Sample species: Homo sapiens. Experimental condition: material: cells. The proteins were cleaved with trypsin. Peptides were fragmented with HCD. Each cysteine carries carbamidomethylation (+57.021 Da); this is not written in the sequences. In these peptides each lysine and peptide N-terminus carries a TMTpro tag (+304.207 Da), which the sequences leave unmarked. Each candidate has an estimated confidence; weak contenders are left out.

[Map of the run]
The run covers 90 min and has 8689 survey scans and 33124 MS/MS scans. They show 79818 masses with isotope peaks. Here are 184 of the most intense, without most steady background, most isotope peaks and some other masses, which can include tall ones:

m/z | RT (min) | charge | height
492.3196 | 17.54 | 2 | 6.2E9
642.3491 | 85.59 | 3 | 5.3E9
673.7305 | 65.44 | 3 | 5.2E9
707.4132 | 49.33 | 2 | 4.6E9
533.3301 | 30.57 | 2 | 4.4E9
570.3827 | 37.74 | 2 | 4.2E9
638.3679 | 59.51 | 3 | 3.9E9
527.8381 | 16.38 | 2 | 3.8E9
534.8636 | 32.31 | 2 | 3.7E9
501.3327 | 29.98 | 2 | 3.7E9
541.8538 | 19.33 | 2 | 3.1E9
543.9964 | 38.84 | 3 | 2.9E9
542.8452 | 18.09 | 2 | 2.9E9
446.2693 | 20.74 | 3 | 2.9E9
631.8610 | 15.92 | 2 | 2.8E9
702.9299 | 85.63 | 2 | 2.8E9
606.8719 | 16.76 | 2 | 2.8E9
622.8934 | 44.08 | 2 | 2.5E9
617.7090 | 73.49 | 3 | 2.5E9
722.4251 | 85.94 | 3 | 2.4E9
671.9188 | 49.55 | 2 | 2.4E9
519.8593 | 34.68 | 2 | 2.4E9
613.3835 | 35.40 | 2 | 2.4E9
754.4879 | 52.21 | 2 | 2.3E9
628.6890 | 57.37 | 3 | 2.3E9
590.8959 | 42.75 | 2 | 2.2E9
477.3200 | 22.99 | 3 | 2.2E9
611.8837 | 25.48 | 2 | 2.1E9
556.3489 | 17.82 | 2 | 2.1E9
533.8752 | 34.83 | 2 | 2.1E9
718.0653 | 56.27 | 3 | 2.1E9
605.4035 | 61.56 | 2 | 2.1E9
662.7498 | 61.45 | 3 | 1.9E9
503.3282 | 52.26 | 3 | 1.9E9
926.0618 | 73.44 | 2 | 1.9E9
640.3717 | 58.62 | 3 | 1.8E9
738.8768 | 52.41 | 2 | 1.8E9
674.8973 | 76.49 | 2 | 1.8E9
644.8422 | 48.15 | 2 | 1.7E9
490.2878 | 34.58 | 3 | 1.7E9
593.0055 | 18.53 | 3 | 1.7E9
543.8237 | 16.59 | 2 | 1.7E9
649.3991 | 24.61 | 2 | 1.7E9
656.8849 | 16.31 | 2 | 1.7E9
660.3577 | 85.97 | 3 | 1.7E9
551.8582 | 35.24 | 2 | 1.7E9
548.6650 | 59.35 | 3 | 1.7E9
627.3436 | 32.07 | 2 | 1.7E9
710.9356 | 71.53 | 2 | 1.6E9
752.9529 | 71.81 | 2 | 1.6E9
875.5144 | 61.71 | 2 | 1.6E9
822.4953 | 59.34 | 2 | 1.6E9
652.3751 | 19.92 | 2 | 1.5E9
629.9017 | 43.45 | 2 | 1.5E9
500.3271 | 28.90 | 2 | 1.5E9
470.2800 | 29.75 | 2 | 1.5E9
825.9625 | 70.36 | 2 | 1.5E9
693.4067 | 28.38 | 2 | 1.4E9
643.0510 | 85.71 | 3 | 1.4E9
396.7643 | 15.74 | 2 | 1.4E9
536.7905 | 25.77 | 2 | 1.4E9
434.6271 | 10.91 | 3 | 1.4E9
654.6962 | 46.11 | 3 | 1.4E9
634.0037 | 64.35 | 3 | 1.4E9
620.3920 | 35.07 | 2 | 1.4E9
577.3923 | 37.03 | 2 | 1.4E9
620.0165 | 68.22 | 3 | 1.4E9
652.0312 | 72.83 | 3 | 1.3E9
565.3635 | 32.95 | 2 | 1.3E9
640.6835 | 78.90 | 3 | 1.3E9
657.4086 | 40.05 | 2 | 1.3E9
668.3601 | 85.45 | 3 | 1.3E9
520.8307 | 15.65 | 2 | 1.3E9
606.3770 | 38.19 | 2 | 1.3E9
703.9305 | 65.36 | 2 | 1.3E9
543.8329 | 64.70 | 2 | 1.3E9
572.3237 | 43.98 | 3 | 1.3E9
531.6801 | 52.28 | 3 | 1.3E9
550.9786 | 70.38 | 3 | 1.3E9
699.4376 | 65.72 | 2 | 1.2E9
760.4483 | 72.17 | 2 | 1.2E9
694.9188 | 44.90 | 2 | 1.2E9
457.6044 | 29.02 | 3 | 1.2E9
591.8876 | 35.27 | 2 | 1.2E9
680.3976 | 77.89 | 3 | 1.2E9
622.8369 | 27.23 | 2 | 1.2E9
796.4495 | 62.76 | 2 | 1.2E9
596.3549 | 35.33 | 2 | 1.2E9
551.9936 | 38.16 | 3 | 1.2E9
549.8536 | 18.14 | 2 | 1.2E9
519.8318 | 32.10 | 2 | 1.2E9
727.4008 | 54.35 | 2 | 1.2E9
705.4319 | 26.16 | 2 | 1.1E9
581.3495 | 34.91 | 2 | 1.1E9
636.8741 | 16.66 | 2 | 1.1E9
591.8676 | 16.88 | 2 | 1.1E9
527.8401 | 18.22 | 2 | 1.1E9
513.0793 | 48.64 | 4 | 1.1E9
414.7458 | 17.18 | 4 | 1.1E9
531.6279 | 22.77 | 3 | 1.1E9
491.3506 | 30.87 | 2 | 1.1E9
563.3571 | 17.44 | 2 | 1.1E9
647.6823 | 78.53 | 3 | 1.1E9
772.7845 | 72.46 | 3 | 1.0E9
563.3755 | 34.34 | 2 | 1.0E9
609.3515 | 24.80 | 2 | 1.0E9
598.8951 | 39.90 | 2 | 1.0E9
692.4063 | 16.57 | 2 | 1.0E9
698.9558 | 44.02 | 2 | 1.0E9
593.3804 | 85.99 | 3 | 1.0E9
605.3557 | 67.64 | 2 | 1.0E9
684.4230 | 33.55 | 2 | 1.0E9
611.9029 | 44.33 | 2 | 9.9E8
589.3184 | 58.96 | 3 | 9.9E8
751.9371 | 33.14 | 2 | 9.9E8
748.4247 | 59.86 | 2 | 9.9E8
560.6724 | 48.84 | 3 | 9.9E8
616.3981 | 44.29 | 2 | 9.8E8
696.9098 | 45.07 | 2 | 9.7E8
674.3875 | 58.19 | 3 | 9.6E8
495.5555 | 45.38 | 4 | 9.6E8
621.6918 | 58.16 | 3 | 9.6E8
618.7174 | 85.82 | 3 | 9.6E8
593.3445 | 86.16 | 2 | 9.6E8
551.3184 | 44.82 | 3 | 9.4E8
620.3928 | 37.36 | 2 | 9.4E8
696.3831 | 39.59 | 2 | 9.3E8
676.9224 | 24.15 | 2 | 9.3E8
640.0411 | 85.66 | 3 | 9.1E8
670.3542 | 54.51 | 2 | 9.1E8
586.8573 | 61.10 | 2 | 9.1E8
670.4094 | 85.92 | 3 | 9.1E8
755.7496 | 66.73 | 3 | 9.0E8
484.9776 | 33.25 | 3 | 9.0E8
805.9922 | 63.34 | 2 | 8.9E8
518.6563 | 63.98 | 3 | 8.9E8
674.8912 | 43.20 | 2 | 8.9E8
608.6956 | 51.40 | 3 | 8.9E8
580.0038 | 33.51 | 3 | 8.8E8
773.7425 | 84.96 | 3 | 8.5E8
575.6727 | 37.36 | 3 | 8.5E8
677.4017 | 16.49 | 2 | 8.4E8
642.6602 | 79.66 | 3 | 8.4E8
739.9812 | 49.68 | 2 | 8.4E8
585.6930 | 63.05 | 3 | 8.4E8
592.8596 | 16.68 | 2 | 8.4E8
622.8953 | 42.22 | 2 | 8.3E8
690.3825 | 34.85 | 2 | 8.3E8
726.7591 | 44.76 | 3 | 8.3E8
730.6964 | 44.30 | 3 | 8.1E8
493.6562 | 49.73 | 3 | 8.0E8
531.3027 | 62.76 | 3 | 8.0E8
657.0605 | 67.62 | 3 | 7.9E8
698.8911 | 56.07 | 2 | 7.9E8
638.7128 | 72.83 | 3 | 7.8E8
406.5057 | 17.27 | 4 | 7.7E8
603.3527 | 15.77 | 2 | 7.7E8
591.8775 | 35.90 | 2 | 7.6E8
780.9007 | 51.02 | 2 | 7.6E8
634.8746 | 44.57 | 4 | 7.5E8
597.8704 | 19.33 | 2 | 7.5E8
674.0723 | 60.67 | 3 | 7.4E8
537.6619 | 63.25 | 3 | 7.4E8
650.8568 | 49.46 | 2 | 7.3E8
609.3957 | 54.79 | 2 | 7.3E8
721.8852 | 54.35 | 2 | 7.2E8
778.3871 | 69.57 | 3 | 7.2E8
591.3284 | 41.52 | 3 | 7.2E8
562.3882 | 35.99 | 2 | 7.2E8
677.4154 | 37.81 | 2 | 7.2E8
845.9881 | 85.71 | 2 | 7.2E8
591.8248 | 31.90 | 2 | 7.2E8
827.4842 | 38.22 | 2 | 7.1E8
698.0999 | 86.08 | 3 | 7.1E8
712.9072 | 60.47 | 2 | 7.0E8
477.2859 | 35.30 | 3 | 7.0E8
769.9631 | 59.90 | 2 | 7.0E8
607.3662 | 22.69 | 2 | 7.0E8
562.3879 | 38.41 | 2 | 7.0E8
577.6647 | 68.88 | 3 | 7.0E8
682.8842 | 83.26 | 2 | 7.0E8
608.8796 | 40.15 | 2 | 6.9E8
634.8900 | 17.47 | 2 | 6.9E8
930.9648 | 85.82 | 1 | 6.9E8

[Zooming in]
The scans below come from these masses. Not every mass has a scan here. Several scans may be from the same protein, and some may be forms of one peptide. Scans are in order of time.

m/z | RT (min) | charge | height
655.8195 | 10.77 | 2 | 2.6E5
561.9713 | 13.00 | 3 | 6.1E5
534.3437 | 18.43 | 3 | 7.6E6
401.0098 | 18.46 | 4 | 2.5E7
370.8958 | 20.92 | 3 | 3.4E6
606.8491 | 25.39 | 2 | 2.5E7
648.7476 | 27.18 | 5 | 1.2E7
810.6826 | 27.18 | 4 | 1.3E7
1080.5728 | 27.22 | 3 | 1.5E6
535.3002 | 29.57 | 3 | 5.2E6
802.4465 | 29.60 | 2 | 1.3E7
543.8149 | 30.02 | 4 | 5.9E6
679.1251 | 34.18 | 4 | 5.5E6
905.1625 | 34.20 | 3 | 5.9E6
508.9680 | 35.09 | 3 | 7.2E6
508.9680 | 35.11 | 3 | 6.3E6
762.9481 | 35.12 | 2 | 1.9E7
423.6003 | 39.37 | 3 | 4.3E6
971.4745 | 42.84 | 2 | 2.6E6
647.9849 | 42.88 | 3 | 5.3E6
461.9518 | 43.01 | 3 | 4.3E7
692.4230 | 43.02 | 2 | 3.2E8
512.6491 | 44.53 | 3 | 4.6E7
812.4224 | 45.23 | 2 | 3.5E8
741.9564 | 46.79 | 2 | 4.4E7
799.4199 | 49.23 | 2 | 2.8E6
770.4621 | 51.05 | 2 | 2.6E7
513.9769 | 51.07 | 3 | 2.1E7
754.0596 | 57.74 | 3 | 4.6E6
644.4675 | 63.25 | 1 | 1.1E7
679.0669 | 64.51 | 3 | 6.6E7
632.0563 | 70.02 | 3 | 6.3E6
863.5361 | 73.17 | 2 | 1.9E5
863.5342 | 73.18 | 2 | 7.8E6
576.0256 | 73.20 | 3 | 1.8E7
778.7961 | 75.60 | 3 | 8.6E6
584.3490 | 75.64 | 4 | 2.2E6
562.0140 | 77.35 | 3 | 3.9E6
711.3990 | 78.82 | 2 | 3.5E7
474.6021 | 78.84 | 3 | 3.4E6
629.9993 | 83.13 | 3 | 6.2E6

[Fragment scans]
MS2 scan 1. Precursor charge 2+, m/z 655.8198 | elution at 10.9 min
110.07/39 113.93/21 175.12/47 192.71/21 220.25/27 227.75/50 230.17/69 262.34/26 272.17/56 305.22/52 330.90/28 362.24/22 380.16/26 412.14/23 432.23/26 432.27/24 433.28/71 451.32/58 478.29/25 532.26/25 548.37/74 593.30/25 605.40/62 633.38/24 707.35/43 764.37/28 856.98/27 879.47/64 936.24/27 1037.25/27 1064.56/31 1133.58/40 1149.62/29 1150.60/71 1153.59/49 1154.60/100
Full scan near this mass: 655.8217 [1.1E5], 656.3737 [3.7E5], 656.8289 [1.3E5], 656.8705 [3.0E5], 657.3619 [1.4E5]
Explained peaks: no assignments
First choice: unassigned

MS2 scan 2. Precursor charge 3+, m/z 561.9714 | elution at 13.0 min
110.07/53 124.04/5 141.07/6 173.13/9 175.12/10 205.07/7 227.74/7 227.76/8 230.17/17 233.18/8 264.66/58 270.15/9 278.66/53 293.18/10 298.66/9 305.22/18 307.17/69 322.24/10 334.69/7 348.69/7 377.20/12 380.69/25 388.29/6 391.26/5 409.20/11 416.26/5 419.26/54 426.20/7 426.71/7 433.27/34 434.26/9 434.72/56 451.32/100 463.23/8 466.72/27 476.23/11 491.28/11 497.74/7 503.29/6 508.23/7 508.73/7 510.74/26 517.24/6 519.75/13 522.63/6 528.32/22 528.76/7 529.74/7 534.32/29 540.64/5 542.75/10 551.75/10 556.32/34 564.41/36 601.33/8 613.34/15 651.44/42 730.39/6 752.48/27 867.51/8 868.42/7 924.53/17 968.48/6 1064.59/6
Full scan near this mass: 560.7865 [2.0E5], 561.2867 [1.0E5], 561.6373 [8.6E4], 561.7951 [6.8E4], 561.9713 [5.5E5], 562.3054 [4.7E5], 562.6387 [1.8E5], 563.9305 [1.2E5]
Explained peaks: y1 at 451.32, y2 at 564.41, y3 at 651.44, y4 at 752.48, y5 at 867.51, y5 2+ at 434.26, y6 at 924.53, b1 at 419.26, b2 at 556.32, b2 2+ at 278.66, b3 at 613.34, b3 2+ at 307.17, b4 2+ at 380.69, b5 2+ at 409.20, b6 2+ at 466.72, b7 2+ at 517.24, y8-CH4SO at 1064.59, b2-NH3 2+ at 270.15, b3-NH3 2+ at 298.66, b6-CH4SO at 868.42, b7-H2O 2+ at 508.23, b8-H2O 2+ at 551.75, a1 at 391.26, a2 at 528.32, p-CH4SO 3+ at 540.64, GM[Oxidation] internal at 205.07, imm H at 110.07, tag ion at 305.22, b7-H2O 2+ M+1 at 508.73
First choice: NHGM[Oxidation]GDTSIK
Certainty: confident, 99%
From: Microprocessor complex subunit DGCR8 (DGCR8, Q8WYQ5)

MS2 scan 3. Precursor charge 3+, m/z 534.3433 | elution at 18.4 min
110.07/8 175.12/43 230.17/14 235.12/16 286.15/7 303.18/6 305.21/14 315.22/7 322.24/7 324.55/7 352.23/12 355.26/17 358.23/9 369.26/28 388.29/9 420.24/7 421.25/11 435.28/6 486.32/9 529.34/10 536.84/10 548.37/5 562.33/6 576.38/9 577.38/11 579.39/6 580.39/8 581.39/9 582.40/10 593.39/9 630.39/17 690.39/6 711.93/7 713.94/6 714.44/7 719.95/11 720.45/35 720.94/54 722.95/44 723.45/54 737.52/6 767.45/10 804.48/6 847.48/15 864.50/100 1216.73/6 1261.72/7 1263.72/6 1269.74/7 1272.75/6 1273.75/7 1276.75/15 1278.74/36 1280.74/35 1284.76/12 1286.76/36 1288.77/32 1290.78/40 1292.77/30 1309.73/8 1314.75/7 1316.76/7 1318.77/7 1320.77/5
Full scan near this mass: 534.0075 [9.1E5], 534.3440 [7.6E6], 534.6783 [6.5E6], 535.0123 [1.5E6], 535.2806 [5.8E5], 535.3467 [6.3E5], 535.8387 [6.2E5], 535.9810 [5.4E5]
Explained peaks: y1 at 175.12, y2 at 303.18, y4 at 529.34, y5 at 630.39, y6 at 767.45, y7 at 864.50, b1 at 737.52, b1 2+ at 369.26, b3 2+ at 486.32, b4 2+ at 536.84, b5 2+ at 593.39, y2-NH3 at 286.15, y7-NH3 at 847.48, PHTLL internal at 562.33, PHTLLQ internal at 690.39, imm H at 110.07, tag ion at 305.21
First choice: KPHTLLQR
Certainty: confident, 99%
From: GMP synthase [glutamine-hydrolyzing] (GMPS, P49915)

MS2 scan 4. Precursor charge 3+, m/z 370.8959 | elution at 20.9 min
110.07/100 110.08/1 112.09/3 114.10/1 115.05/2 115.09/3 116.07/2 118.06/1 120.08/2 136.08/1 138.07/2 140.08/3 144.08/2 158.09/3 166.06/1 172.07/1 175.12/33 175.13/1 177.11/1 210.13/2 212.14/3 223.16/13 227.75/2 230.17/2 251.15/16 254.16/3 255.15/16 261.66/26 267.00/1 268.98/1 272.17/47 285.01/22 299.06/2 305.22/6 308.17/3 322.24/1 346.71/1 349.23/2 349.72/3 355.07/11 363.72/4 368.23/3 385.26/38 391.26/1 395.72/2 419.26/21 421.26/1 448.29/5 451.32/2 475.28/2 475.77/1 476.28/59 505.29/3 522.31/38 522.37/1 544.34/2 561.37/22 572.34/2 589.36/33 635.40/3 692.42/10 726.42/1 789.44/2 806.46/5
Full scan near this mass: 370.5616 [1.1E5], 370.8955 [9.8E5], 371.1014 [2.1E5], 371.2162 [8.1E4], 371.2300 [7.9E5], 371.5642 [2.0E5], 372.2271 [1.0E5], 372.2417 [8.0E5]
Explained peaks: y1 at 175.12, y2 at 272.17, y3 at 385.26, y4 at 522.31, y4 2+ at 261.66, y5 at 635.40, y6 at 692.42, y6 2+ at 346.71, b1 at 419.26, b2 at 476.28, b3 at 589.36, b4 at 726.42, b4 2+ at 363.72, y1-NH3 at 158.09, y2-H2O at 254.16, y2-NH3 at 255.15, y3-NH3 at 368.23, y4-NH3 at 505.29, b3-NH3 at 572.34, a1 at 391.26, a2 at 448.29, a3 at 561.37, LH-CO internal at 223.16, LH internal at 251.15, GLH internal at 308.17, GLHL internal at 421.26, imm H at 110.07, imm R-NH3 at 112.09, tag ion at 305.22
First choice: NGLHLPR
Certainty: confident, 99%
From: Thimet oligopeptidase (THOP1, P52888)

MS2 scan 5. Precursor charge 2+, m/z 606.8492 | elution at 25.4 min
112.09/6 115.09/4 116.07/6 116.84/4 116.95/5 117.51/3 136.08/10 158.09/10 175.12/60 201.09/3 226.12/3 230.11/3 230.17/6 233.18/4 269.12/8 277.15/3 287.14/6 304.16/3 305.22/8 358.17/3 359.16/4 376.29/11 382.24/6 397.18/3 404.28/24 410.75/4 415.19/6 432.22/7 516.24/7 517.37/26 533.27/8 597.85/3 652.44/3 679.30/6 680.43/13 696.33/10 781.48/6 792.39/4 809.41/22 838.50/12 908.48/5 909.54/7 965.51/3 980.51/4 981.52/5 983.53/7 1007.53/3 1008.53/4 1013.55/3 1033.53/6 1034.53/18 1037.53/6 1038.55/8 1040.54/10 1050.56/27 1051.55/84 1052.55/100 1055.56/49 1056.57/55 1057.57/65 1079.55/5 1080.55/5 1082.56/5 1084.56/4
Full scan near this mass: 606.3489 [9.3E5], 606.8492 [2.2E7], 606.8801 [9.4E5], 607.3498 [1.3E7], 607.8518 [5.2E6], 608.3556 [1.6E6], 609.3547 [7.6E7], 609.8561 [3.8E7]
Explained peaks: y1 at 175.12, y2 at 304.16, y4 at 432.22, y5 at 533.27, y6 at 696.33, y7 at 809.41, b1 at 404.28, b2 at 517.37, b3 at 680.43, b4 at 781.48, b5 at 838.50, b6 at 909.54, y1-NH3 at 158.09, y2-NH3 at 287.14, y3-NH3 at 358.17, y4-NH3 at 415.19, y5-NH3 at 516.24, y6-NH3 at 679.30, y7-NH3 at 792.39, a1 at 376.29, a3 at 652.44, p-H2O 2+ at 597.85, TGA internal at 230.11, TGAE internal at 359.16, imm R-NH3 at 112.09, imm Y at 136.08, tag ion at 305.22
First choice: VLYTGAER
Certainty: confident, 99%
From: Microprocessor complex subunit DGCR8 (DGCR8, Q8WYQ5)

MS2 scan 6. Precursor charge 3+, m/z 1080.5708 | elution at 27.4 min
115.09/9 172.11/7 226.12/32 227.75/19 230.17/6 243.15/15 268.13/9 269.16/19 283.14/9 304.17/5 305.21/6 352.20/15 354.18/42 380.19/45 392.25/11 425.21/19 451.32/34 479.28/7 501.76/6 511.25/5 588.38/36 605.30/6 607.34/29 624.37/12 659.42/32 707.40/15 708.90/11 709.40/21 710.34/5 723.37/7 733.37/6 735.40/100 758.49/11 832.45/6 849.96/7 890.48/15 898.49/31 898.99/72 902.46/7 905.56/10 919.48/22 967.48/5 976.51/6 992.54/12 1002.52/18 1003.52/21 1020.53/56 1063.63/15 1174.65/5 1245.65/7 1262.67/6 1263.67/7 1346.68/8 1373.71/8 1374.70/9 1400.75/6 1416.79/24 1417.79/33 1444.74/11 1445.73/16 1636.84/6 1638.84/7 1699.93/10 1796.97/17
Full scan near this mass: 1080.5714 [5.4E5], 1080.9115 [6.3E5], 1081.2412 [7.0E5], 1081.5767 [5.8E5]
Explained peaks: y1 at 451.32, y2 at 588.38, y3 at 659.42, y4 at 758.49, y5 at 905.56, y7 at 1063.63, y10 at 1416.79, y10 2+ at 708.90, y13 2+ at 849.96, y14 2+ at 898.49, b1 at 392.25, b2 at 479.28, b3 at 607.34, b4 at 735.40, b5 at 832.45, b6 at 919.48, b7 at 1020.53, b9 at 1245.65, b10 at 1373.71, b11 at 1444.74, b13 at 1638.84, y8-NH3 at 1174.65, b6-NH3 at 902.46, b7-H2O at 1002.52, a4 at 707.40, a7 at 992.54, QP internal at 226.12, PGQ internal at 283.14, QQP internal at 354.18, PPGQ internal at 380.19, PQQA internal at 425.21, PSTPQ internal at 511.25, PPGQPQ internal at 605.30, tag ion at 305.21, b7-H2O M+1 at 1003.52, b10 M+1 at 1374.70, y10 M+1 at 1417.79, b11 M+1 at 1445.73
First choice: SSQQPSTPQQAPPGQPQQGTFVAHK
Certainty: confident, 99%
From: Zinc finger CCCH domain-containing protein 18 (ZC3H18, Q86VM9)

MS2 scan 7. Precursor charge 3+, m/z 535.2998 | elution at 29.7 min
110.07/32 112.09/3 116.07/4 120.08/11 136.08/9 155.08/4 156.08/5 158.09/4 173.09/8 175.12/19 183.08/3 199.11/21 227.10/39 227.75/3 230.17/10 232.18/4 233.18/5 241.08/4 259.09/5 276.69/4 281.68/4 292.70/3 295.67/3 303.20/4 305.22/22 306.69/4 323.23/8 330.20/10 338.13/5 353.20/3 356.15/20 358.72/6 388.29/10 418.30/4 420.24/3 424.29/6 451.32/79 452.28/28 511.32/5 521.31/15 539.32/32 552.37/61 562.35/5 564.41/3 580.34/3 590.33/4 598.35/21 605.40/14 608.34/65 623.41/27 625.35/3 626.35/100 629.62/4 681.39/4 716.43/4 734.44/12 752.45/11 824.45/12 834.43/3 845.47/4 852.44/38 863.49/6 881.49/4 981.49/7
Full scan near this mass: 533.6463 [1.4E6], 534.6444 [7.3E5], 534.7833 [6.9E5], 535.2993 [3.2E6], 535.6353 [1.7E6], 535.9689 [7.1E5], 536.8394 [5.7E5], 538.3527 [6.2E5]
Explained peaks: y1 at 451.32, y2 at 552.37, y2 2+ at 276.69, y3 at 623.41, y4 at 752.45, y5 at 881.49, b1 at 452.28, b2 at 539.32, b3 at 626.35, b5 at 852.44, b6 at 981.49, y3-H2O at 605.40, y3-H2O 2+ at 303.20, y4-H2O at 734.44, y5-H2O at 863.49, b2-H2O at 521.31, b3-H2O at 608.34, b5-H2O at 834.43, a1 at 424.29, a2 at 511.32, a3 at 598.35, a5 at 824.45, AT-H2O internal at 155.08, AT internal at 173.09, PE-CO internal at 199.11, PE internal at 227.10, EE-H2O internal at 241.08, EE internal at 259.09, PEE-H2O internal at 338.13, PEE internal at 356.15, imm F at 120.08, tag ion at 305.22
First choice: FSSPEEATK
Certainty: confident, 99%
From: Polyadenylate-binding protein 1 (PABPC1, P11940) (or a close relative)

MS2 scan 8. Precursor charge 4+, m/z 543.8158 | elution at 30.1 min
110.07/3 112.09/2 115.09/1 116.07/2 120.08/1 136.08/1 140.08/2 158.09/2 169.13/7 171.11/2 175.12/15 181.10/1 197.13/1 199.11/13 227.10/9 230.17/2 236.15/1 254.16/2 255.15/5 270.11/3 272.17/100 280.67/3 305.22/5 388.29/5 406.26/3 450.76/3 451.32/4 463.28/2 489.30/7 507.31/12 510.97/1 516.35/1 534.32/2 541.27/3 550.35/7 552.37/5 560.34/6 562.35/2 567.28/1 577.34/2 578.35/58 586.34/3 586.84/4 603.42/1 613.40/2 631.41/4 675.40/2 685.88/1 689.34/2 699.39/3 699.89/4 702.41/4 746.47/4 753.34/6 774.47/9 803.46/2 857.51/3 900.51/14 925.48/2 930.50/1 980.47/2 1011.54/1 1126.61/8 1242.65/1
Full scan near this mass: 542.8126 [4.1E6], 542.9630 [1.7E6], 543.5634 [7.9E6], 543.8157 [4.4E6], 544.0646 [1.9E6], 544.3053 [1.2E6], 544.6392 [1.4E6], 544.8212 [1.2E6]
Explained peaks: y1 at 175.12, y2 at 272.17, y5 at 541.27, y8 2+ at 586.34, y10 2+ at 699.39, b1 at 406.26, b2 at 507.31, b3 at 578.35, b4 at 675.40, b5 at 774.47, y1-NH3 at 158.09, y2-H2O at 254.16, y2-NH3 at 255.15, b2-H2O at 489.30, b3-H2O at 560.34, a3 at 550.35, a5 at 746.47, PV-CO internal at 169.13, PT-CO internal at 171.11, PT-H2O internal at 181.10, PV internal at 197.13, PT internal at 199.11, PE internal at 227.10, PGD internal at 270.11, PTK-H2O internal at 613.40, PTK internal at 631.41, KPGD internal at 702.41, PEPTK internal at 857.51, PTKPGD internal at 900.51, imm R-NH3 at 112.09, tag ion at 305.22, y8 2+ M+1 at 586.84, y10 2+ M+1 at 699.89
First choice: TTAPVPEPTKPGDPR isolated at M+1
Certainty: confident, 99%
From: Zinc finger CCCH domain-containing protein 18 (ZC3H18, Q86VM9)

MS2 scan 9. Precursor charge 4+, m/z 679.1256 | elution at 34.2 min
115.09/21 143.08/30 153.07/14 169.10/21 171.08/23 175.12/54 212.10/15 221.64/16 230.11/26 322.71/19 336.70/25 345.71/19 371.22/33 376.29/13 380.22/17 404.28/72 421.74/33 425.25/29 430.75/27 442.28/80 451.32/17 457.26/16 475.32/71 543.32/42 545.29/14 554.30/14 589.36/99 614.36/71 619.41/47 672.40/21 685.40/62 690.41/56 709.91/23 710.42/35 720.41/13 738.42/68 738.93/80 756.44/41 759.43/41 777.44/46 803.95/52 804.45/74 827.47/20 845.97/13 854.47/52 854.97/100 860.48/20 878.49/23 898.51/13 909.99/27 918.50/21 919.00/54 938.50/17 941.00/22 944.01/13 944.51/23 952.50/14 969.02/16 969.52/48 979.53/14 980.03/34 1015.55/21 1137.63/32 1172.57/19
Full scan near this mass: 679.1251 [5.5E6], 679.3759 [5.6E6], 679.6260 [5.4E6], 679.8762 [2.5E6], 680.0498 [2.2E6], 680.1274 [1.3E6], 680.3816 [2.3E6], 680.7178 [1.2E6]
Explained peaks: y1 at 175.12, y4 at 442.28, y4 2+ at 221.64, y5 at 543.32, y6 at 614.36, y7 at 685.40, y8 at 756.44, y9 at 827.47, y10 at 898.51, y13 at 1137.63, y15 2+ at 709.91, y16 2+ at 738.42, y17 2+ at 803.95, y18 2+ at 854.47, y19 2+ at 918.50, y20 2+ at 969.02, b1 at 404.28, b2 at 475.32, b3 at 589.36, b4 at 690.41, b5 at 777.44, b6 at 878.49, b16 2+ at 944.01, b17 2+ at 979.53, y4-NH3 at 425.25, y19-NH3 2+ at 909.99, b4-H2O at 672.40, b5-H2O at 759.43, b6-H2O at 860.48, a1 at 376.29, AA-CO internal at 115.09, AA internal at 143.08, PA internal at 169.10, TQ-H2O internal at 212.10, TQ internal at 230.11, y15 2+ M+1 at 710.42, y16 2+ M+1 at 738.93, y17 2+ M+1 at 804.45, y18 2+ M+1 at 854.97, b16 2+ M+1 at 944.51
First choice: VANTSTQTMGPR[Dimethyl]PAAAAAAATPAVR
Certainty: probable, 85%
From: Polyadenylate-binding protein 1 (PABPC1, P11940)

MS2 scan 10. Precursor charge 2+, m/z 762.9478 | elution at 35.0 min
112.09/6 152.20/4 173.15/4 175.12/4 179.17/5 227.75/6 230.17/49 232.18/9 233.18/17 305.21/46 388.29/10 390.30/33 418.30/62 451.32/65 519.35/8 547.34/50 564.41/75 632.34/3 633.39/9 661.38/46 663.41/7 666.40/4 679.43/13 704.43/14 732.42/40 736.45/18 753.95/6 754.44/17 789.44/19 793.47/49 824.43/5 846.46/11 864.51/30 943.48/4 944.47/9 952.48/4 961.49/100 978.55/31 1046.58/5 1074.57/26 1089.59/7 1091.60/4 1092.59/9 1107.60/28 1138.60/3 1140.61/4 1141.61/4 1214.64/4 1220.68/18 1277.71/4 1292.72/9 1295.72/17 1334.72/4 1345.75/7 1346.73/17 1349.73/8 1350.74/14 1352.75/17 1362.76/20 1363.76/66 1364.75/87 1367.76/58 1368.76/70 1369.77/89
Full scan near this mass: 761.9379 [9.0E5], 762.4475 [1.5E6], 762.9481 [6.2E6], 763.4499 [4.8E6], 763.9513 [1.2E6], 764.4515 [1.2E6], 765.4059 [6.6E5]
Explained peaks: y1 at 451.32, y2 at 564.41, y3 at 679.43, y4 at 736.45, y5 at 793.47, y6 at 864.51, y7 at 978.55, y8 at 1107.60, b1 at 418.30, b2 at 547.34, b3 at 661.38, b4 at 732.42, b5 at 789.44, b6 at 846.46, b7 at 961.49, b8 at 1074.57, y8-H2O at 1089.59, b7-H2O at 943.48, b7-NH3 at 944.47, a1 at 390.30, a2 at 519.35, a3 at 633.39, a4 at 704.43, a8 at 1046.58, p-NH3 2+ at 754.44, tag ion at 305.21
First choice: LENAGGDLK
Certainty: confident, 99%
From: GMP synthase [glutamine-hydrolyzing] (GMPS, P49915)

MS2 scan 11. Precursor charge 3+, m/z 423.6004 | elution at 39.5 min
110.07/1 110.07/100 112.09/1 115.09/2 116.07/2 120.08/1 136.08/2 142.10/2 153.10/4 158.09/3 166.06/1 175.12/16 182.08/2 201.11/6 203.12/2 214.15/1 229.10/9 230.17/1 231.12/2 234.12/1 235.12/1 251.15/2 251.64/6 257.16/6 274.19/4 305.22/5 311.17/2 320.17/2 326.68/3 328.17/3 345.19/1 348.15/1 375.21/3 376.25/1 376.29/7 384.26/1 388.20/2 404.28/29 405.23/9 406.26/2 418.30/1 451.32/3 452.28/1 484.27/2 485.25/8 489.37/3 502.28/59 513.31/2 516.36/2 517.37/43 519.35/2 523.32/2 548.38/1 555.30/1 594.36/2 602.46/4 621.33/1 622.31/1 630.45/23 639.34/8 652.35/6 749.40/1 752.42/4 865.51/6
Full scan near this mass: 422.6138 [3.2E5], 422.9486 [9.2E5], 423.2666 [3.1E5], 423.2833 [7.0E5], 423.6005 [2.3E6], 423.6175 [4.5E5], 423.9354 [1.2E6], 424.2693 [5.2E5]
Explained peaks: y1 at 175.12, y2 at 274.19, y3 at 405.23, y4 at 502.28, y4 2+ at 251.64, y5 at 639.34, y5 2+ at 320.17, y6 at 752.42, y7 at 865.51, b1 at 404.28, b2 at 517.37, b3 at 630.45, b4 2+ at 384.26, y1-NH3 at 158.09, y2-NH3 at 257.16, y3-NH3 at 388.20, y4-NH3 at 485.25, y5-NH3 at 622.31, a1 at 376.29, a2 at 489.37, a3 at 602.46, PM-CO internal at 201.11, MV-CO internal at 203.12, PM internal at 229.10, MV internal at 231.12, HP internal at 235.12, LH internal at 251.15, PMV internal at 328.17, imm H at 110.07, imm R-NH3 at 112.09, tag ion at 305.22
First choice: VLLHPMVR
Certainty: confident, 99%
From: Valine--tRNA ligase, mitochondrial (VARS2, Q5ST30)

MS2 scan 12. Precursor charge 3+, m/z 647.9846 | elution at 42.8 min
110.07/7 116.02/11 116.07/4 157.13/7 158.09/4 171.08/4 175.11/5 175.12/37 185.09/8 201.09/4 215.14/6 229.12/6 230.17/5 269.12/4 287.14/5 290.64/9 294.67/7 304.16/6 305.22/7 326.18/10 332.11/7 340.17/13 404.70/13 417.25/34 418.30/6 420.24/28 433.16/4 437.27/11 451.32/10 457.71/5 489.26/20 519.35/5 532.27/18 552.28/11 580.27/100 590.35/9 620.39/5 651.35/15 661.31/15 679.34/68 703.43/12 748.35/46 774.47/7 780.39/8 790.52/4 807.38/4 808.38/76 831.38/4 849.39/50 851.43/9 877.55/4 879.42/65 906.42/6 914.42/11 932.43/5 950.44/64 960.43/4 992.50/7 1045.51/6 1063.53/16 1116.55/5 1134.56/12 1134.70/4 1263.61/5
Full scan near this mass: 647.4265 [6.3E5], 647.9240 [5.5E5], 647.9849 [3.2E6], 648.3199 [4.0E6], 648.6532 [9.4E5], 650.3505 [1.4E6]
Explained peaks: y1 at 175.12, y2 at 304.16, y3 at 417.25, y4 at 532.27, y5 at 661.31, y6 at 748.35, y7 at 849.39, y8 at 950.44, y9 at 1063.53, y10 at 1134.56, y11 at 1263.61, b1 at 420.24, b2 at 580.27, b3 at 679.34, b4 at 808.38, b5 at 879.42, b6 at 992.50, y1-NH3 at 158.09, y2-NH3 at 287.14, y7-H2O at 831.38, y8-H2O at 932.43, y9-H2O at 1045.51, y10-H2O at 1116.55, a2 at 552.28, a3 at 651.35, a4 at 780.39, a5 at 851.43, EA internal at 201.09, LT internal at 215.14, VE internal at 229.12, SED internal at 332.11, TSED internal at 433.16, tag ion at 305.22
First choice: DCVEALTTSEDIER
Certainty: confident, 99%
From: Telomere length regulation protein TEL2 homolog (TELO2, Q9Y4R8)

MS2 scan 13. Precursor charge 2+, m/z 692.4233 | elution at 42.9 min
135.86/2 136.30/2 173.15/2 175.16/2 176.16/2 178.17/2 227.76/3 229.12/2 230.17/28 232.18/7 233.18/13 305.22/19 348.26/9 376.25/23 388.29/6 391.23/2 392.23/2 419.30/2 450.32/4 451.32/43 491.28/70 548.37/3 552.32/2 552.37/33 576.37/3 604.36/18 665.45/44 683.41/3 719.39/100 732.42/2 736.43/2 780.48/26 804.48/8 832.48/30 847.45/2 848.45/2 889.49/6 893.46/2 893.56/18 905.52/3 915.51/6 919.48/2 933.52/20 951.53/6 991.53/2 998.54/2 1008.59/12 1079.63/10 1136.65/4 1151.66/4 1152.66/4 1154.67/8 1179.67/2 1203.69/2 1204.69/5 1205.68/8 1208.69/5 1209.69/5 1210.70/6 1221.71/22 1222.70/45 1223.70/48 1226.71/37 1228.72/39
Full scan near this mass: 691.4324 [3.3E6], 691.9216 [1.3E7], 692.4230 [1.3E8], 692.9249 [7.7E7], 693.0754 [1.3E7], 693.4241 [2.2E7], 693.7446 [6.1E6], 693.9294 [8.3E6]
Explained peaks: y1 at 451.32, y2 at 552.37, y3 at 665.45, y4 at 780.48, y5 at 893.56, y6 at 1008.59, b1 at 376.25, b2 at 491.28, b3 at 604.36, b4 at 719.39, b5 at 832.48, b6 at 933.52, b6-H2O at 915.51, a1 at 348.26, a3 at 576.37, a5 at 804.48, a6 at 905.52, p-H2O 2+ at 683.41, DI internal at 229.12, tag ion at 305.22
First choice: ADIDLTK
Certainty: probable, 90%
Competing matches: ADLDITK [unlikely, 5%]
The sequence fits with Ile and with Leu.
From: Small ribosomal subunit protein uS13 (RPS18, P62269) (or a close relative)

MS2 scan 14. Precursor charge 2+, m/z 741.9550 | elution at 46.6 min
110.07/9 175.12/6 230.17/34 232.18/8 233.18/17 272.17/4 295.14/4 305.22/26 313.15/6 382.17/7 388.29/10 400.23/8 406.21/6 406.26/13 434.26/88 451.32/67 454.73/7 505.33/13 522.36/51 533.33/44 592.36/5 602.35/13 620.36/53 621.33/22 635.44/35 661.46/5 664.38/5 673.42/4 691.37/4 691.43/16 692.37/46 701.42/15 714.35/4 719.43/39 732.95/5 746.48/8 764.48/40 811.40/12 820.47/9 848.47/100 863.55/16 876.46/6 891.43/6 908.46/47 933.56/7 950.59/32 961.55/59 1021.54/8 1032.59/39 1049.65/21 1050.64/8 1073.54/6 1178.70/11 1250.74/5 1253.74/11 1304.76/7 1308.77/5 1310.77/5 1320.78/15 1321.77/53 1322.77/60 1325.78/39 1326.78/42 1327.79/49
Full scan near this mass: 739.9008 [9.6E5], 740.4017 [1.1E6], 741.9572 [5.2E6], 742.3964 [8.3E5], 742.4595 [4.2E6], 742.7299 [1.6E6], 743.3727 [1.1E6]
Explained peaks: y1 at 451.32, y2 at 522.36, y3 at 635.44, y4 at 764.48, y5 at 863.55, y6 at 950.59, y7 at 1049.65, b1 at 434.26, b2 at 533.33, b3 at 620.36, b4 at 719.43, b5 at 848.47, b6 at 961.55, b7 at 1032.59, y4-H2O at 746.48, y6-NH3 at 933.56, b3-H2O at 602.35, b4-H2O at 701.42, a1 at 406.26, a2 at 505.33, a3 at 592.36, a4 at 691.43, a5 at 820.47, p-H2O 2+ at 732.95, tag ion at 305.22
First choice: EVSVELAK
Certainty: confident, 99%
From: Telomere length regulation protein TEL2 homolog (TELO2, Q9Y4R8)

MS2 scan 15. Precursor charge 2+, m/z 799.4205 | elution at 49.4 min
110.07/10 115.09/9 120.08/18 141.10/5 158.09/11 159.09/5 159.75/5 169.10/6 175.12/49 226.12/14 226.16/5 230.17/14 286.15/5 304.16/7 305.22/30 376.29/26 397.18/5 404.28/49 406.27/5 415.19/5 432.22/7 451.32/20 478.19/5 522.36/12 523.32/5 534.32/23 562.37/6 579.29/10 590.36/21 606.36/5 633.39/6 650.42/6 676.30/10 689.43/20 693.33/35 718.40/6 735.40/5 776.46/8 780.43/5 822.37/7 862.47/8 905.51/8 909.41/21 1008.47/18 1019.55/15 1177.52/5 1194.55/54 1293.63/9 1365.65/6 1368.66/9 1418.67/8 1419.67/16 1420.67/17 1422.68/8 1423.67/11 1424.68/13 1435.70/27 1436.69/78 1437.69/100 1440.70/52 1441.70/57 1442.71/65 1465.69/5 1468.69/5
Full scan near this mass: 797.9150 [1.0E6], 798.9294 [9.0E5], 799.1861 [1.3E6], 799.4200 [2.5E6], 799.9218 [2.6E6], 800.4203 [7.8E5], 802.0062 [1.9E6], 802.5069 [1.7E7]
Explained peaks: y1 at 175.12, y2 at 304.16, y3 at 432.22, y4 at 579.29, y5 at 693.33, y6 at 822.37, y7 at 909.41, y8 at 1008.47, y9 at 1194.55, b1 at 404.28, b2 at 590.36, b3 at 689.43, b4 at 776.46, b5 at 905.51, b6 at 1019.55, y1-NH3 at 158.09, y2-H2O at 286.15, y3-NH3 at 415.19, y5-NH3 at 676.30, y9-NH3 at 1177.52, a1 at 376.29, a2 at 562.37, SENF internal at 478.19, imm F at 120.08, imm W at 159.09, tag ion at 305.22
First choice: VWVSENFQER
Certainty: confident, 99%
From: Transformation/transcription domain-associated protein (TRRAP, Q9Y4A5)

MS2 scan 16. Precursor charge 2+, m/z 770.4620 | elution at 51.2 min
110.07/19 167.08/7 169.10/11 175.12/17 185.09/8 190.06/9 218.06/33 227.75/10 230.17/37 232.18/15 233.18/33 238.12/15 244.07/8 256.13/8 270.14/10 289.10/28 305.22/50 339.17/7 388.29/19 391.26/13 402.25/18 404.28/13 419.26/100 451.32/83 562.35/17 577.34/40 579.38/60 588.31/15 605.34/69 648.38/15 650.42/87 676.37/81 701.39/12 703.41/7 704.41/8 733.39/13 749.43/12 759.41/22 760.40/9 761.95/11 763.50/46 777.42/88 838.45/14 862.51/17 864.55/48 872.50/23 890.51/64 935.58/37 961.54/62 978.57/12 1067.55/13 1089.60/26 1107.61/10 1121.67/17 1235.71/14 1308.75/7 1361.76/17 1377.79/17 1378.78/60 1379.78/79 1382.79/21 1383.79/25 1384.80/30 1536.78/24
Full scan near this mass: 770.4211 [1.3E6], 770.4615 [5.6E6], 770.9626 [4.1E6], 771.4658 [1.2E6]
Explained peaks: y1 at 451.32, y2 at 579.38, y3 at 650.42, y4 at 763.50, y5 at 864.55, y6 at 935.58, y7 at 1121.67, b1 at 419.26, b2 at 605.34, b3 at 676.37, b4 at 777.42, b5 at 890.51, b6 at 961.54, b7 at 1089.60, y2-NH3 at 562.35, b2-NH3 at 588.31, b4-H2O at 759.41, b5-H2O at 872.50, a1 at 391.26, a2 at 577.34, a3 at 648.38, a4 at 749.43, a5 at 862.51, p-NH3 2+ at 761.95, tag ion at 305.22
First choice: NWATLAQK
Certainty: confident, 99%
From: Nuclear factor NF-kappa-B p105 subunit (NFKB1, P19838)

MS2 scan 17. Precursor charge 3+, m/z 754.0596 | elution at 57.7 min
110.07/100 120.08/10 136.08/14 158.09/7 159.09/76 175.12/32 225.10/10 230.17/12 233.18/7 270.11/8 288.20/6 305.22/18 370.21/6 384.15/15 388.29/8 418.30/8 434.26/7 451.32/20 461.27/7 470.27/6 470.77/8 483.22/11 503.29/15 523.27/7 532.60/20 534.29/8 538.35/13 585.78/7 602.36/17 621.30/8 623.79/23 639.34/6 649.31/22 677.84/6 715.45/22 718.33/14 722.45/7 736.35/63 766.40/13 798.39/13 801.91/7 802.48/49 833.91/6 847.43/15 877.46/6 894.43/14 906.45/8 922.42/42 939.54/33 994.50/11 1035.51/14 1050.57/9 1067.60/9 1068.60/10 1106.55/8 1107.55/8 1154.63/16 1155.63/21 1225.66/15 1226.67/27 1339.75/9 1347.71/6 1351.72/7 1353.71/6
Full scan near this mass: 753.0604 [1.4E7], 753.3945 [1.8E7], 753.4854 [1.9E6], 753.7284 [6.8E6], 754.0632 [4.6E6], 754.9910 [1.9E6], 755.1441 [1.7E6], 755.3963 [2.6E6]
Explained peaks: y1 at 175.12, y2 at 288.20, y4 at 503.29, y5 at 602.36, y6 at 715.45, y7 at 802.48, y8 at 939.54, y8 2+ at 470.27, y9 at 1067.60, y10 at 1154.63, y11 at 1225.66, b2 at 534.29, b3 at 649.31, b4 at 736.35, b5 at 922.42, b6 at 1035.51, b7 at 1106.55, y1-NH3 at 158.09, y8-H2O 2+ at 461.27, y9-NH3 at 1050.57, b4-H2O at 718.33, a5 at 894.43, HS internal at 225.10, imm H at 110.07, imm W at 159.09, tag ion at 305.22, y9 M+1 at 1068.60, y10 M+1 at 1155.63
First choice: NDDSWLASQHSLVSQLR
Certainty: confident, 99%
From: Transformation/transcription domain-associated protein (TRRAP, Q9Y4A5)

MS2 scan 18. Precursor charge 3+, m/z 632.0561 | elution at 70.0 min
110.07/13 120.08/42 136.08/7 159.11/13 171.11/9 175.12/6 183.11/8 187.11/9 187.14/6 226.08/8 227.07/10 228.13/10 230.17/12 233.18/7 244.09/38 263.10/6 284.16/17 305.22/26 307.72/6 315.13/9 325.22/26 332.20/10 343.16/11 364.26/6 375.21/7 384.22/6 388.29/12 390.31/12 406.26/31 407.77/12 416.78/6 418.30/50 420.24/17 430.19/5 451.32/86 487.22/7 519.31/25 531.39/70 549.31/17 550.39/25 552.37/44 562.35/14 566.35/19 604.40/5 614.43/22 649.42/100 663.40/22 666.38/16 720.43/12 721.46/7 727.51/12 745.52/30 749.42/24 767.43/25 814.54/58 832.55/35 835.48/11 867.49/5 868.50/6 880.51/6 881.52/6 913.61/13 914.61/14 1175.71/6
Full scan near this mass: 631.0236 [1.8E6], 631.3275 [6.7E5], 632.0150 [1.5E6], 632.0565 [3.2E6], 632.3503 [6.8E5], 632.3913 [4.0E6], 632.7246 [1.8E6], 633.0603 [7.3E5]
Explained peaks: y1 at 451.32, y2 at 552.37, y3 at 649.42, y3 2+ at 325.22, y5 at 835.48, b1 at 418.30, b2 at 531.39, b4 at 745.52, b5 at 832.55, b3-H2O at 614.43, b4-H2O at 727.51, b5-H2O at 814.54, b6-H2O at 913.61, a1 at 390.31, SV-CO internal at 159.11, SV internal at 187.11, VQ internal at 228.13, QD internal at 244.09, QDA internal at 315.13, VQD internal at 343.16, SVQD internal at 430.19, tag ion at 305.22, b6-H2O M+1 at 914.61
First choice: LITLSVQDAPTK
Certainty: confident, 99%
From: Microprocessor complex subunit DGCR8 (DGCR8, Q8WYQ5)
Likely interfering peptide: TPYTIM[Oxidation]FGPDK (3+), giving y2 at 566.35, y3 at 663.40, b3 at 666.38, y4 at 720.43, b4 at 767.43, y5 at 867.49, b5 at 880.51

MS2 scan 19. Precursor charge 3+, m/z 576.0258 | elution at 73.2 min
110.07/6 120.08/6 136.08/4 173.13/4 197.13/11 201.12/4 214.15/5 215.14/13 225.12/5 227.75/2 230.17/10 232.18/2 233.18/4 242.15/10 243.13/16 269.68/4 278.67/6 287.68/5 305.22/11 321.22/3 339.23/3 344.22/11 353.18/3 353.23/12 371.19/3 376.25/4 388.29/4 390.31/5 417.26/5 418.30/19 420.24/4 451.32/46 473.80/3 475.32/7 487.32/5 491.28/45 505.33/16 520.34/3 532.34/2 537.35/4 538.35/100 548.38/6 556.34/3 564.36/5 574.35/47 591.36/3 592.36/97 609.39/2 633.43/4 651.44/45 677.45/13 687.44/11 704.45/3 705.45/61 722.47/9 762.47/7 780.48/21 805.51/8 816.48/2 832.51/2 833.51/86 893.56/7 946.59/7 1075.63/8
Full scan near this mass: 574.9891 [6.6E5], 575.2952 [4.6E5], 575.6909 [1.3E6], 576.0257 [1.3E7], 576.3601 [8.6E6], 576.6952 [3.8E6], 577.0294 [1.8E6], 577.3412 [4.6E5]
Explained peaks: y1 at 451.32, y2 at 538.35, y2 2+ at 269.68, y3 at 651.44, y4 at 780.48, y5 at 893.56, b1 at 418.30, b2 at 505.33, b3 at 592.36, b4 at 705.45, b5 at 833.51, b6 at 946.59, b7 at 1075.63, y2-H2O at 520.34, y3-H2O at 633.43, y4-H2O at 762.47, b2-H2O at 487.32, b3-H2O at 574.35, b4-H2O at 687.44, b5-NH3 at 816.48, a1 at 390.31, a3 at 564.36, a4 at 677.45, a5 at 805.51, SL-CO internal at 173.13, SL internal at 201.12, LQ-CO internal at 214.15, LE-CO internal at 215.14, LE-H2O internal at 225.12, LQ internal at 242.15, LE internal at 243.13, QLE-H2O internal at 353.18, QLE internal at 371.19, tag ion at 305.22
First choice: LSSLQLELSK
Certainty: confident, 99%
From: Valine--tRNA ligase, mitochondrial (VARS2, Q5ST30)

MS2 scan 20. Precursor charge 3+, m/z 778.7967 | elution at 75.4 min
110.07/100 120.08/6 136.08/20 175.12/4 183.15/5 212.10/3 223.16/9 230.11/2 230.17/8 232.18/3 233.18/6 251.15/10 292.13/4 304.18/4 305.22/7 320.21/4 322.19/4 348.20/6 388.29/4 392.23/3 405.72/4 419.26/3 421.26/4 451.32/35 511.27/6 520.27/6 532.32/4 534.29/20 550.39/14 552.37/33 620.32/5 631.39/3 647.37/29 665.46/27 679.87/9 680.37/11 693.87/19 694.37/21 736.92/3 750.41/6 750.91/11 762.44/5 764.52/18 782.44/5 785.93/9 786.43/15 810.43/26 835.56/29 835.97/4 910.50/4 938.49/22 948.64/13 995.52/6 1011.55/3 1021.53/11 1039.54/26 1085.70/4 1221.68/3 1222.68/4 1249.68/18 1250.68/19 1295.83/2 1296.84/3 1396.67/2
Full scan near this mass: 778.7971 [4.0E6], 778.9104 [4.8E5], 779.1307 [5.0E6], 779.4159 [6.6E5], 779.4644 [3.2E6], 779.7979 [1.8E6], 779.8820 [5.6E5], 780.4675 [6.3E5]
Explained peaks: y1 at 451.32, y2 at 552.37, y3 at 665.46, y4 at 764.52, y5 at 835.56, y6 at 948.64, y7 at 1085.70, y9 at 1295.83, b1 at 419.26, b2 at 534.29, b3 at 647.37, b4 at 810.43, b5 at 938.49, b6 at 1039.54, b8 at 1249.68, b9 2+ at 693.87, b10 2+ at 750.41, b11 2+ at 785.93, b6-H2O at 1021.53, a4 at 782.44, a5 at 910.50, a6 at 1011.55, a8 at 1221.68, QT-H2O internal at 212.10, LH-CO internal at 223.16, QT internal at 230.11, LH internal at 251.15, YQ internal at 292.13, HLA internal at 322.19, PLH internal at 348.20, HLAV internal at 421.26, PLHLA internal at 532.32, PLHLAV internal at 631.39, imm H at 110.07, imm Y at 136.08, tag ion at 305.22, b9 2+ M+1 at 694.37, b11 2+ M+1 at 786.43, a8 M+1 at 1222.68, b8 M+1 at 1250.68, y9 M+1 at 1296.84
First choice: NDLYQTPLHLAVITK
Certainty: confident, 99%
From: Nuclear factor NF-kappa-B p105 subunit (NFKB1, P19838)

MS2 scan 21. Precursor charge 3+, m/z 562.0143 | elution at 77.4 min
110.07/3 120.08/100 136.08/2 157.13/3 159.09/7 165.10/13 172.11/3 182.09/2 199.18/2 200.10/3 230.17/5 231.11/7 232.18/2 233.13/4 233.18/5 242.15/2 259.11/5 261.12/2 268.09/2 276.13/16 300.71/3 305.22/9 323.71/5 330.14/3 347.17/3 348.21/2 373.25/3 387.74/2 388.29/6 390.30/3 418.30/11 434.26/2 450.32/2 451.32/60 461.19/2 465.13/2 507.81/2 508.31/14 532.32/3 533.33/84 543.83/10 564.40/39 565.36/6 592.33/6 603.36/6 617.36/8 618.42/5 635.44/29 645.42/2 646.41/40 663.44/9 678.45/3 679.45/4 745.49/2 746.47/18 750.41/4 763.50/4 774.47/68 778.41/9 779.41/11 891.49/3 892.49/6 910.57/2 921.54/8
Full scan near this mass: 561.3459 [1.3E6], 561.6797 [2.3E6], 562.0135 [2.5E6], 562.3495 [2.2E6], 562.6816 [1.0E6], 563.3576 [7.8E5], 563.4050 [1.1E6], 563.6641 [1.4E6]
Explained peaks: y1 at 451.32, y2 at 564.40, y3 at 635.44, y4 at 763.50, y5 at 910.57, b1 at 418.30, b2 at 533.33, b3 at 646.41, b4 at 774.47, b5 at 921.54, y4-H2O at 745.49, y4-NH3 at 746.47, a1 at 390.30, a3 at 618.42, QA-CO internal at 172.11, QA internal at 200.10, LQ internal at 242.15, QF internal at 276.13, FQA internal at 347.17, imm F at 120.08, tag ion at 305.22
First choice: LDLQFQAIK
Certainty: confident, 99%
From: Transformation/transcription domain-associated protein (TRRAP, Q9Y4A5)

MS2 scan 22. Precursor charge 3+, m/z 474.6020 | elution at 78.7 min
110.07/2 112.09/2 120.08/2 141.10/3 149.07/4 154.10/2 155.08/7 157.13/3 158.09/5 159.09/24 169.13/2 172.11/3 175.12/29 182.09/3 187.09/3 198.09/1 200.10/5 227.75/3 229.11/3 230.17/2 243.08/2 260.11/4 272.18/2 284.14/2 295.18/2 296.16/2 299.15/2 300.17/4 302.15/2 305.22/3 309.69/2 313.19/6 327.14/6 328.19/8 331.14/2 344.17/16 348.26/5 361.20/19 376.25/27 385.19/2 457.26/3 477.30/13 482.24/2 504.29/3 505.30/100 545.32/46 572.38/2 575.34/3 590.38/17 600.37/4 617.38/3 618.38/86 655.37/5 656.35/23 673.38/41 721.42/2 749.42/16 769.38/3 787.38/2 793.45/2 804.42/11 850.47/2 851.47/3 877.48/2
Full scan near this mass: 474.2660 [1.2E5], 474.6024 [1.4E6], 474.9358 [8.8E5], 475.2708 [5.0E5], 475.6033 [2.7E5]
Explained peaks: y1 at 175.12, y2 at 361.20, y4 at 545.32, y5 at 673.38, y6 at 804.42, b1 at 376.25, b2 at 505.30, b3 at 618.38, b4 at 749.42, b5 at 877.48, y1-NH3 at 158.09, y2-NH3 at 344.17, y3-NH3 at 457.26, y5-NH3 at 656.35, y6-NH3 at 787.38, b3-H2O at 600.37, a1 at 348.26, a2 at 477.30, a3 at 590.38, a4 at 721.42, QA-CO internal at 172.11, QA internal at 200.10, MQ internal at 260.11, LW-CO internal at 272.18, LW internal at 300.17, QAL internal at 313.19, MQA internal at 331.14, imm R-NH3 at 112.09, imm W at 159.09, tag ion at 305.22
First choice: AELMQALWR
Certainty: confident, 99%
From: Transformation/transcription domain-associated protein (TRRAP, Q9Y4A5)

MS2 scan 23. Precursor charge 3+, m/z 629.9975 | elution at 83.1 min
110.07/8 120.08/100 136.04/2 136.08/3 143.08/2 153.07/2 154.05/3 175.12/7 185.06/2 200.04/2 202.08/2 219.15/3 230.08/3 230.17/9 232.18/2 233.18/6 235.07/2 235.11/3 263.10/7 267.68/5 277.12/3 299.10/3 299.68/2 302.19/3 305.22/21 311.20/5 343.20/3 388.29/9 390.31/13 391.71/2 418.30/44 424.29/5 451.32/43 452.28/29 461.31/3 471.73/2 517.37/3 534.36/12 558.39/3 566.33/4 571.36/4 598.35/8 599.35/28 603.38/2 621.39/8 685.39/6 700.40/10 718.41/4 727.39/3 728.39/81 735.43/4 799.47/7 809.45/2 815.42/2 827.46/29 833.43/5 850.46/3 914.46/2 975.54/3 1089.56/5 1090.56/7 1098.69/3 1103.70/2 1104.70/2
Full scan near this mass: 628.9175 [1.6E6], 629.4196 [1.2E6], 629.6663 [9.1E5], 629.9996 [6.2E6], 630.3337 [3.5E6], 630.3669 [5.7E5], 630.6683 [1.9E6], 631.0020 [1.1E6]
Explained peaks: y1 at 451.32, y2 at 598.35, y2 2+ at 299.68, y3 at 685.39, y3 2+ at 343.20, y5 at 914.46, b1 at 452.28, b2 at 599.35, b3 at 728.39, b4 at 827.46, b6 at 1089.56, y2-CH4SO at 534.36, y2-CH4SO 2+ at 267.68, y3-CH4SO at 621.39, y3-CH4SO 2+ at 311.20, y4-CH4SO at 735.43, y4-NH3 2+ at 391.71, y5-CH4SO at 850.46, b4-H2O at 809.45, a1 at 424.29, a2 at 571.36, a3 at 700.40, a4 at 799.47, NS internal at 202.08, DN internal at 230.08, SM[Oxidation] internal at 235.07, FD-CO internal at 235.11, FD internal at 263.10, FE internal at 277.12, imm F at 120.08, tag ion at 305.22
First choice: FFEVFDNSM[Oxidation]K
Certainty: confident, 99%
From: Transformation/transcription domain-associated protein (TRRAP, Q9Y4A5)

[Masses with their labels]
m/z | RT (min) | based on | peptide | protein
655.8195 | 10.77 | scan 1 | unlabelled | -
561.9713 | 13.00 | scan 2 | NHGM[Oxidation]GDTSIK | DGCR8
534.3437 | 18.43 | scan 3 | KPHTLLQR | GMPS
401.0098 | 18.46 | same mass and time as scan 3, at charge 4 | KPHTLLQR | GMPS
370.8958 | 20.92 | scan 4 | NGLHLPR | THOP1
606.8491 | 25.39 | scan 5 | VLYTGAER | DGCR8
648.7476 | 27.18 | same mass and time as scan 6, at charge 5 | SSQQPSTPQQAPPGQPQQGTFVAHK | ZC3H18
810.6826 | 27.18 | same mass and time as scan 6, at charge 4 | SSQQPSTPQQAPPGQPQQGTFVAHK | ZC3H18
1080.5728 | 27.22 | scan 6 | SSQQPSTPQQAPPGQPQQGTFVAHK | ZC3H18
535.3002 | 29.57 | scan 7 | FSSPEEATK | PABPC1 (or a close relative)
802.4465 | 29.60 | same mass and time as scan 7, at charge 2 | FSSPEEATK | PABPC1 (or a close relative)
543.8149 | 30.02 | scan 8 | TTAPVPEPTKPGDPR isolated at M+1 | ZC3H18
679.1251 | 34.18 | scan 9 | VANTSTQTMGPR[Dimethyl]PAAAAAAATPAVR | PABPC1
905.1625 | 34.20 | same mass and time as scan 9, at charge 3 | VANTSTQTMGPR[Dimethyl]PAAAAAAATPAVR | PABPC1
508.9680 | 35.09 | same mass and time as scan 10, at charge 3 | LENAGGDLK | GMPS
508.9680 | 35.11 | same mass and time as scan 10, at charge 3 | LENAGGDLK | GMPS
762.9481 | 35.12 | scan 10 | LENAGGDLK | GMPS
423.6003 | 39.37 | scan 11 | VLLHPMVR | VARS2
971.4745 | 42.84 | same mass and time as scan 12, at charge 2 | DCVEALTTSEDIER | TELO2
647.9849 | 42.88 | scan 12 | DCVEALTTSEDIER | TELO2
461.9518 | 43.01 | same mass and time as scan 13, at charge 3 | ADIDLTK | RPS18 (or a close relative)
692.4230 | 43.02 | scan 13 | ADIDLTK | RPS18 (or a close relative)
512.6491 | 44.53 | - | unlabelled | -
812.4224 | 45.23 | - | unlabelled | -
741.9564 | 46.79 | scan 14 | EVSVELAK | TELO2
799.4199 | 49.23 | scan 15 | VWVSENFQER | TRRAP
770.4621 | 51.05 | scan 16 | NWATLAQK | NFKB1
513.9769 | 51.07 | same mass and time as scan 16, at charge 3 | NWATLAQK | NFKB1
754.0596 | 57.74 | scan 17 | NDDSWLASQHSLVSQLR | TRRAP
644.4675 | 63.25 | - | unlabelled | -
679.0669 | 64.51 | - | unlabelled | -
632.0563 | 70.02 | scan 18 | LITLSVQDAPTK | DGCR8
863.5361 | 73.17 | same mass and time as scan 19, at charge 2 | LSSLQLELSK | VARS2
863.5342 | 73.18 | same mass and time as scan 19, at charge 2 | LSSLQLELSK | VARS2
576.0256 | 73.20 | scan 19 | LSSLQLELSK | VARS2
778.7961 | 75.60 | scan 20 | NDLYQTPLHLAVITK | NFKB1
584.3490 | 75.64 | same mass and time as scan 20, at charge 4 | NDLYQTPLHLAVITK | NFKB1
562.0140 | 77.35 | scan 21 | LDLQFQAIK | TRRAP
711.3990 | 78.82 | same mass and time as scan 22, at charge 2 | AELMQALWR | TRRAP
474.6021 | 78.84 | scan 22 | AELMQALWR | TRRAP
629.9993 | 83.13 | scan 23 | FFEVFDNSM[Oxidation]K | TRRAP

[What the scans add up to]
- Scans 2, 5 and 18: 3 peptides of Microprocessor complex subunit DGCR8 (DGCR8, Q8WYQ5). These scans cover residues 135-142, 489-500 and 631-640 of its 773 residues.
- Scans 3 and 10: 2 peptides of GMP synthase [glutamine-hydrolyzing] (GMPS, P49915). These scans cover residues 10-18 and 478-485 of its 693 residues.
- Scans 6 and 8: 2 peptides of Zinc finger CCCH domain-containing protein 18 (ZC3H18, Q86VM9). These scans cover residues 652-666 and 790-814 of its 953 residues.
- Scans 7 and 9: 2 peptides of Polyadenylate-binding protein 1 (PABPC1, P11940). These scans cover residues 340-348 and 482-506 of its 636 residues. 1 of the peptides could also come from a close relative.
- Scans 11 and 19: 2 peptides of Valine--tRNA ligase, mitochondrial (VARS2, Q5ST30). These scans cover residues 645-652 and 1031-1040 of its 1063 residues.
- Scans 12 and 14: 2 peptides of Telomere length regulation protein TEL2 homolog (TELO2, Q9Y4R8). These scans cover residues 517-530 and 551-558 of its 837 residues.
- Scans 15, 17, 21, 22 and 23: 5 peptides of Transformation/transcription domain-associated protein (TRRAP, Q9Y4A5). These scans cover residues 870-878, 1636-1644, 1652-1668, 1670-1679 and 2458-2467 of its 3859 residues.
- Scans 16 and 20: 2 peptides of Nuclear factor NF-kappa-B p105 subunit (NFKB1, P19838). These scans cover residues 579-593 and 831-838 of its 968 residues.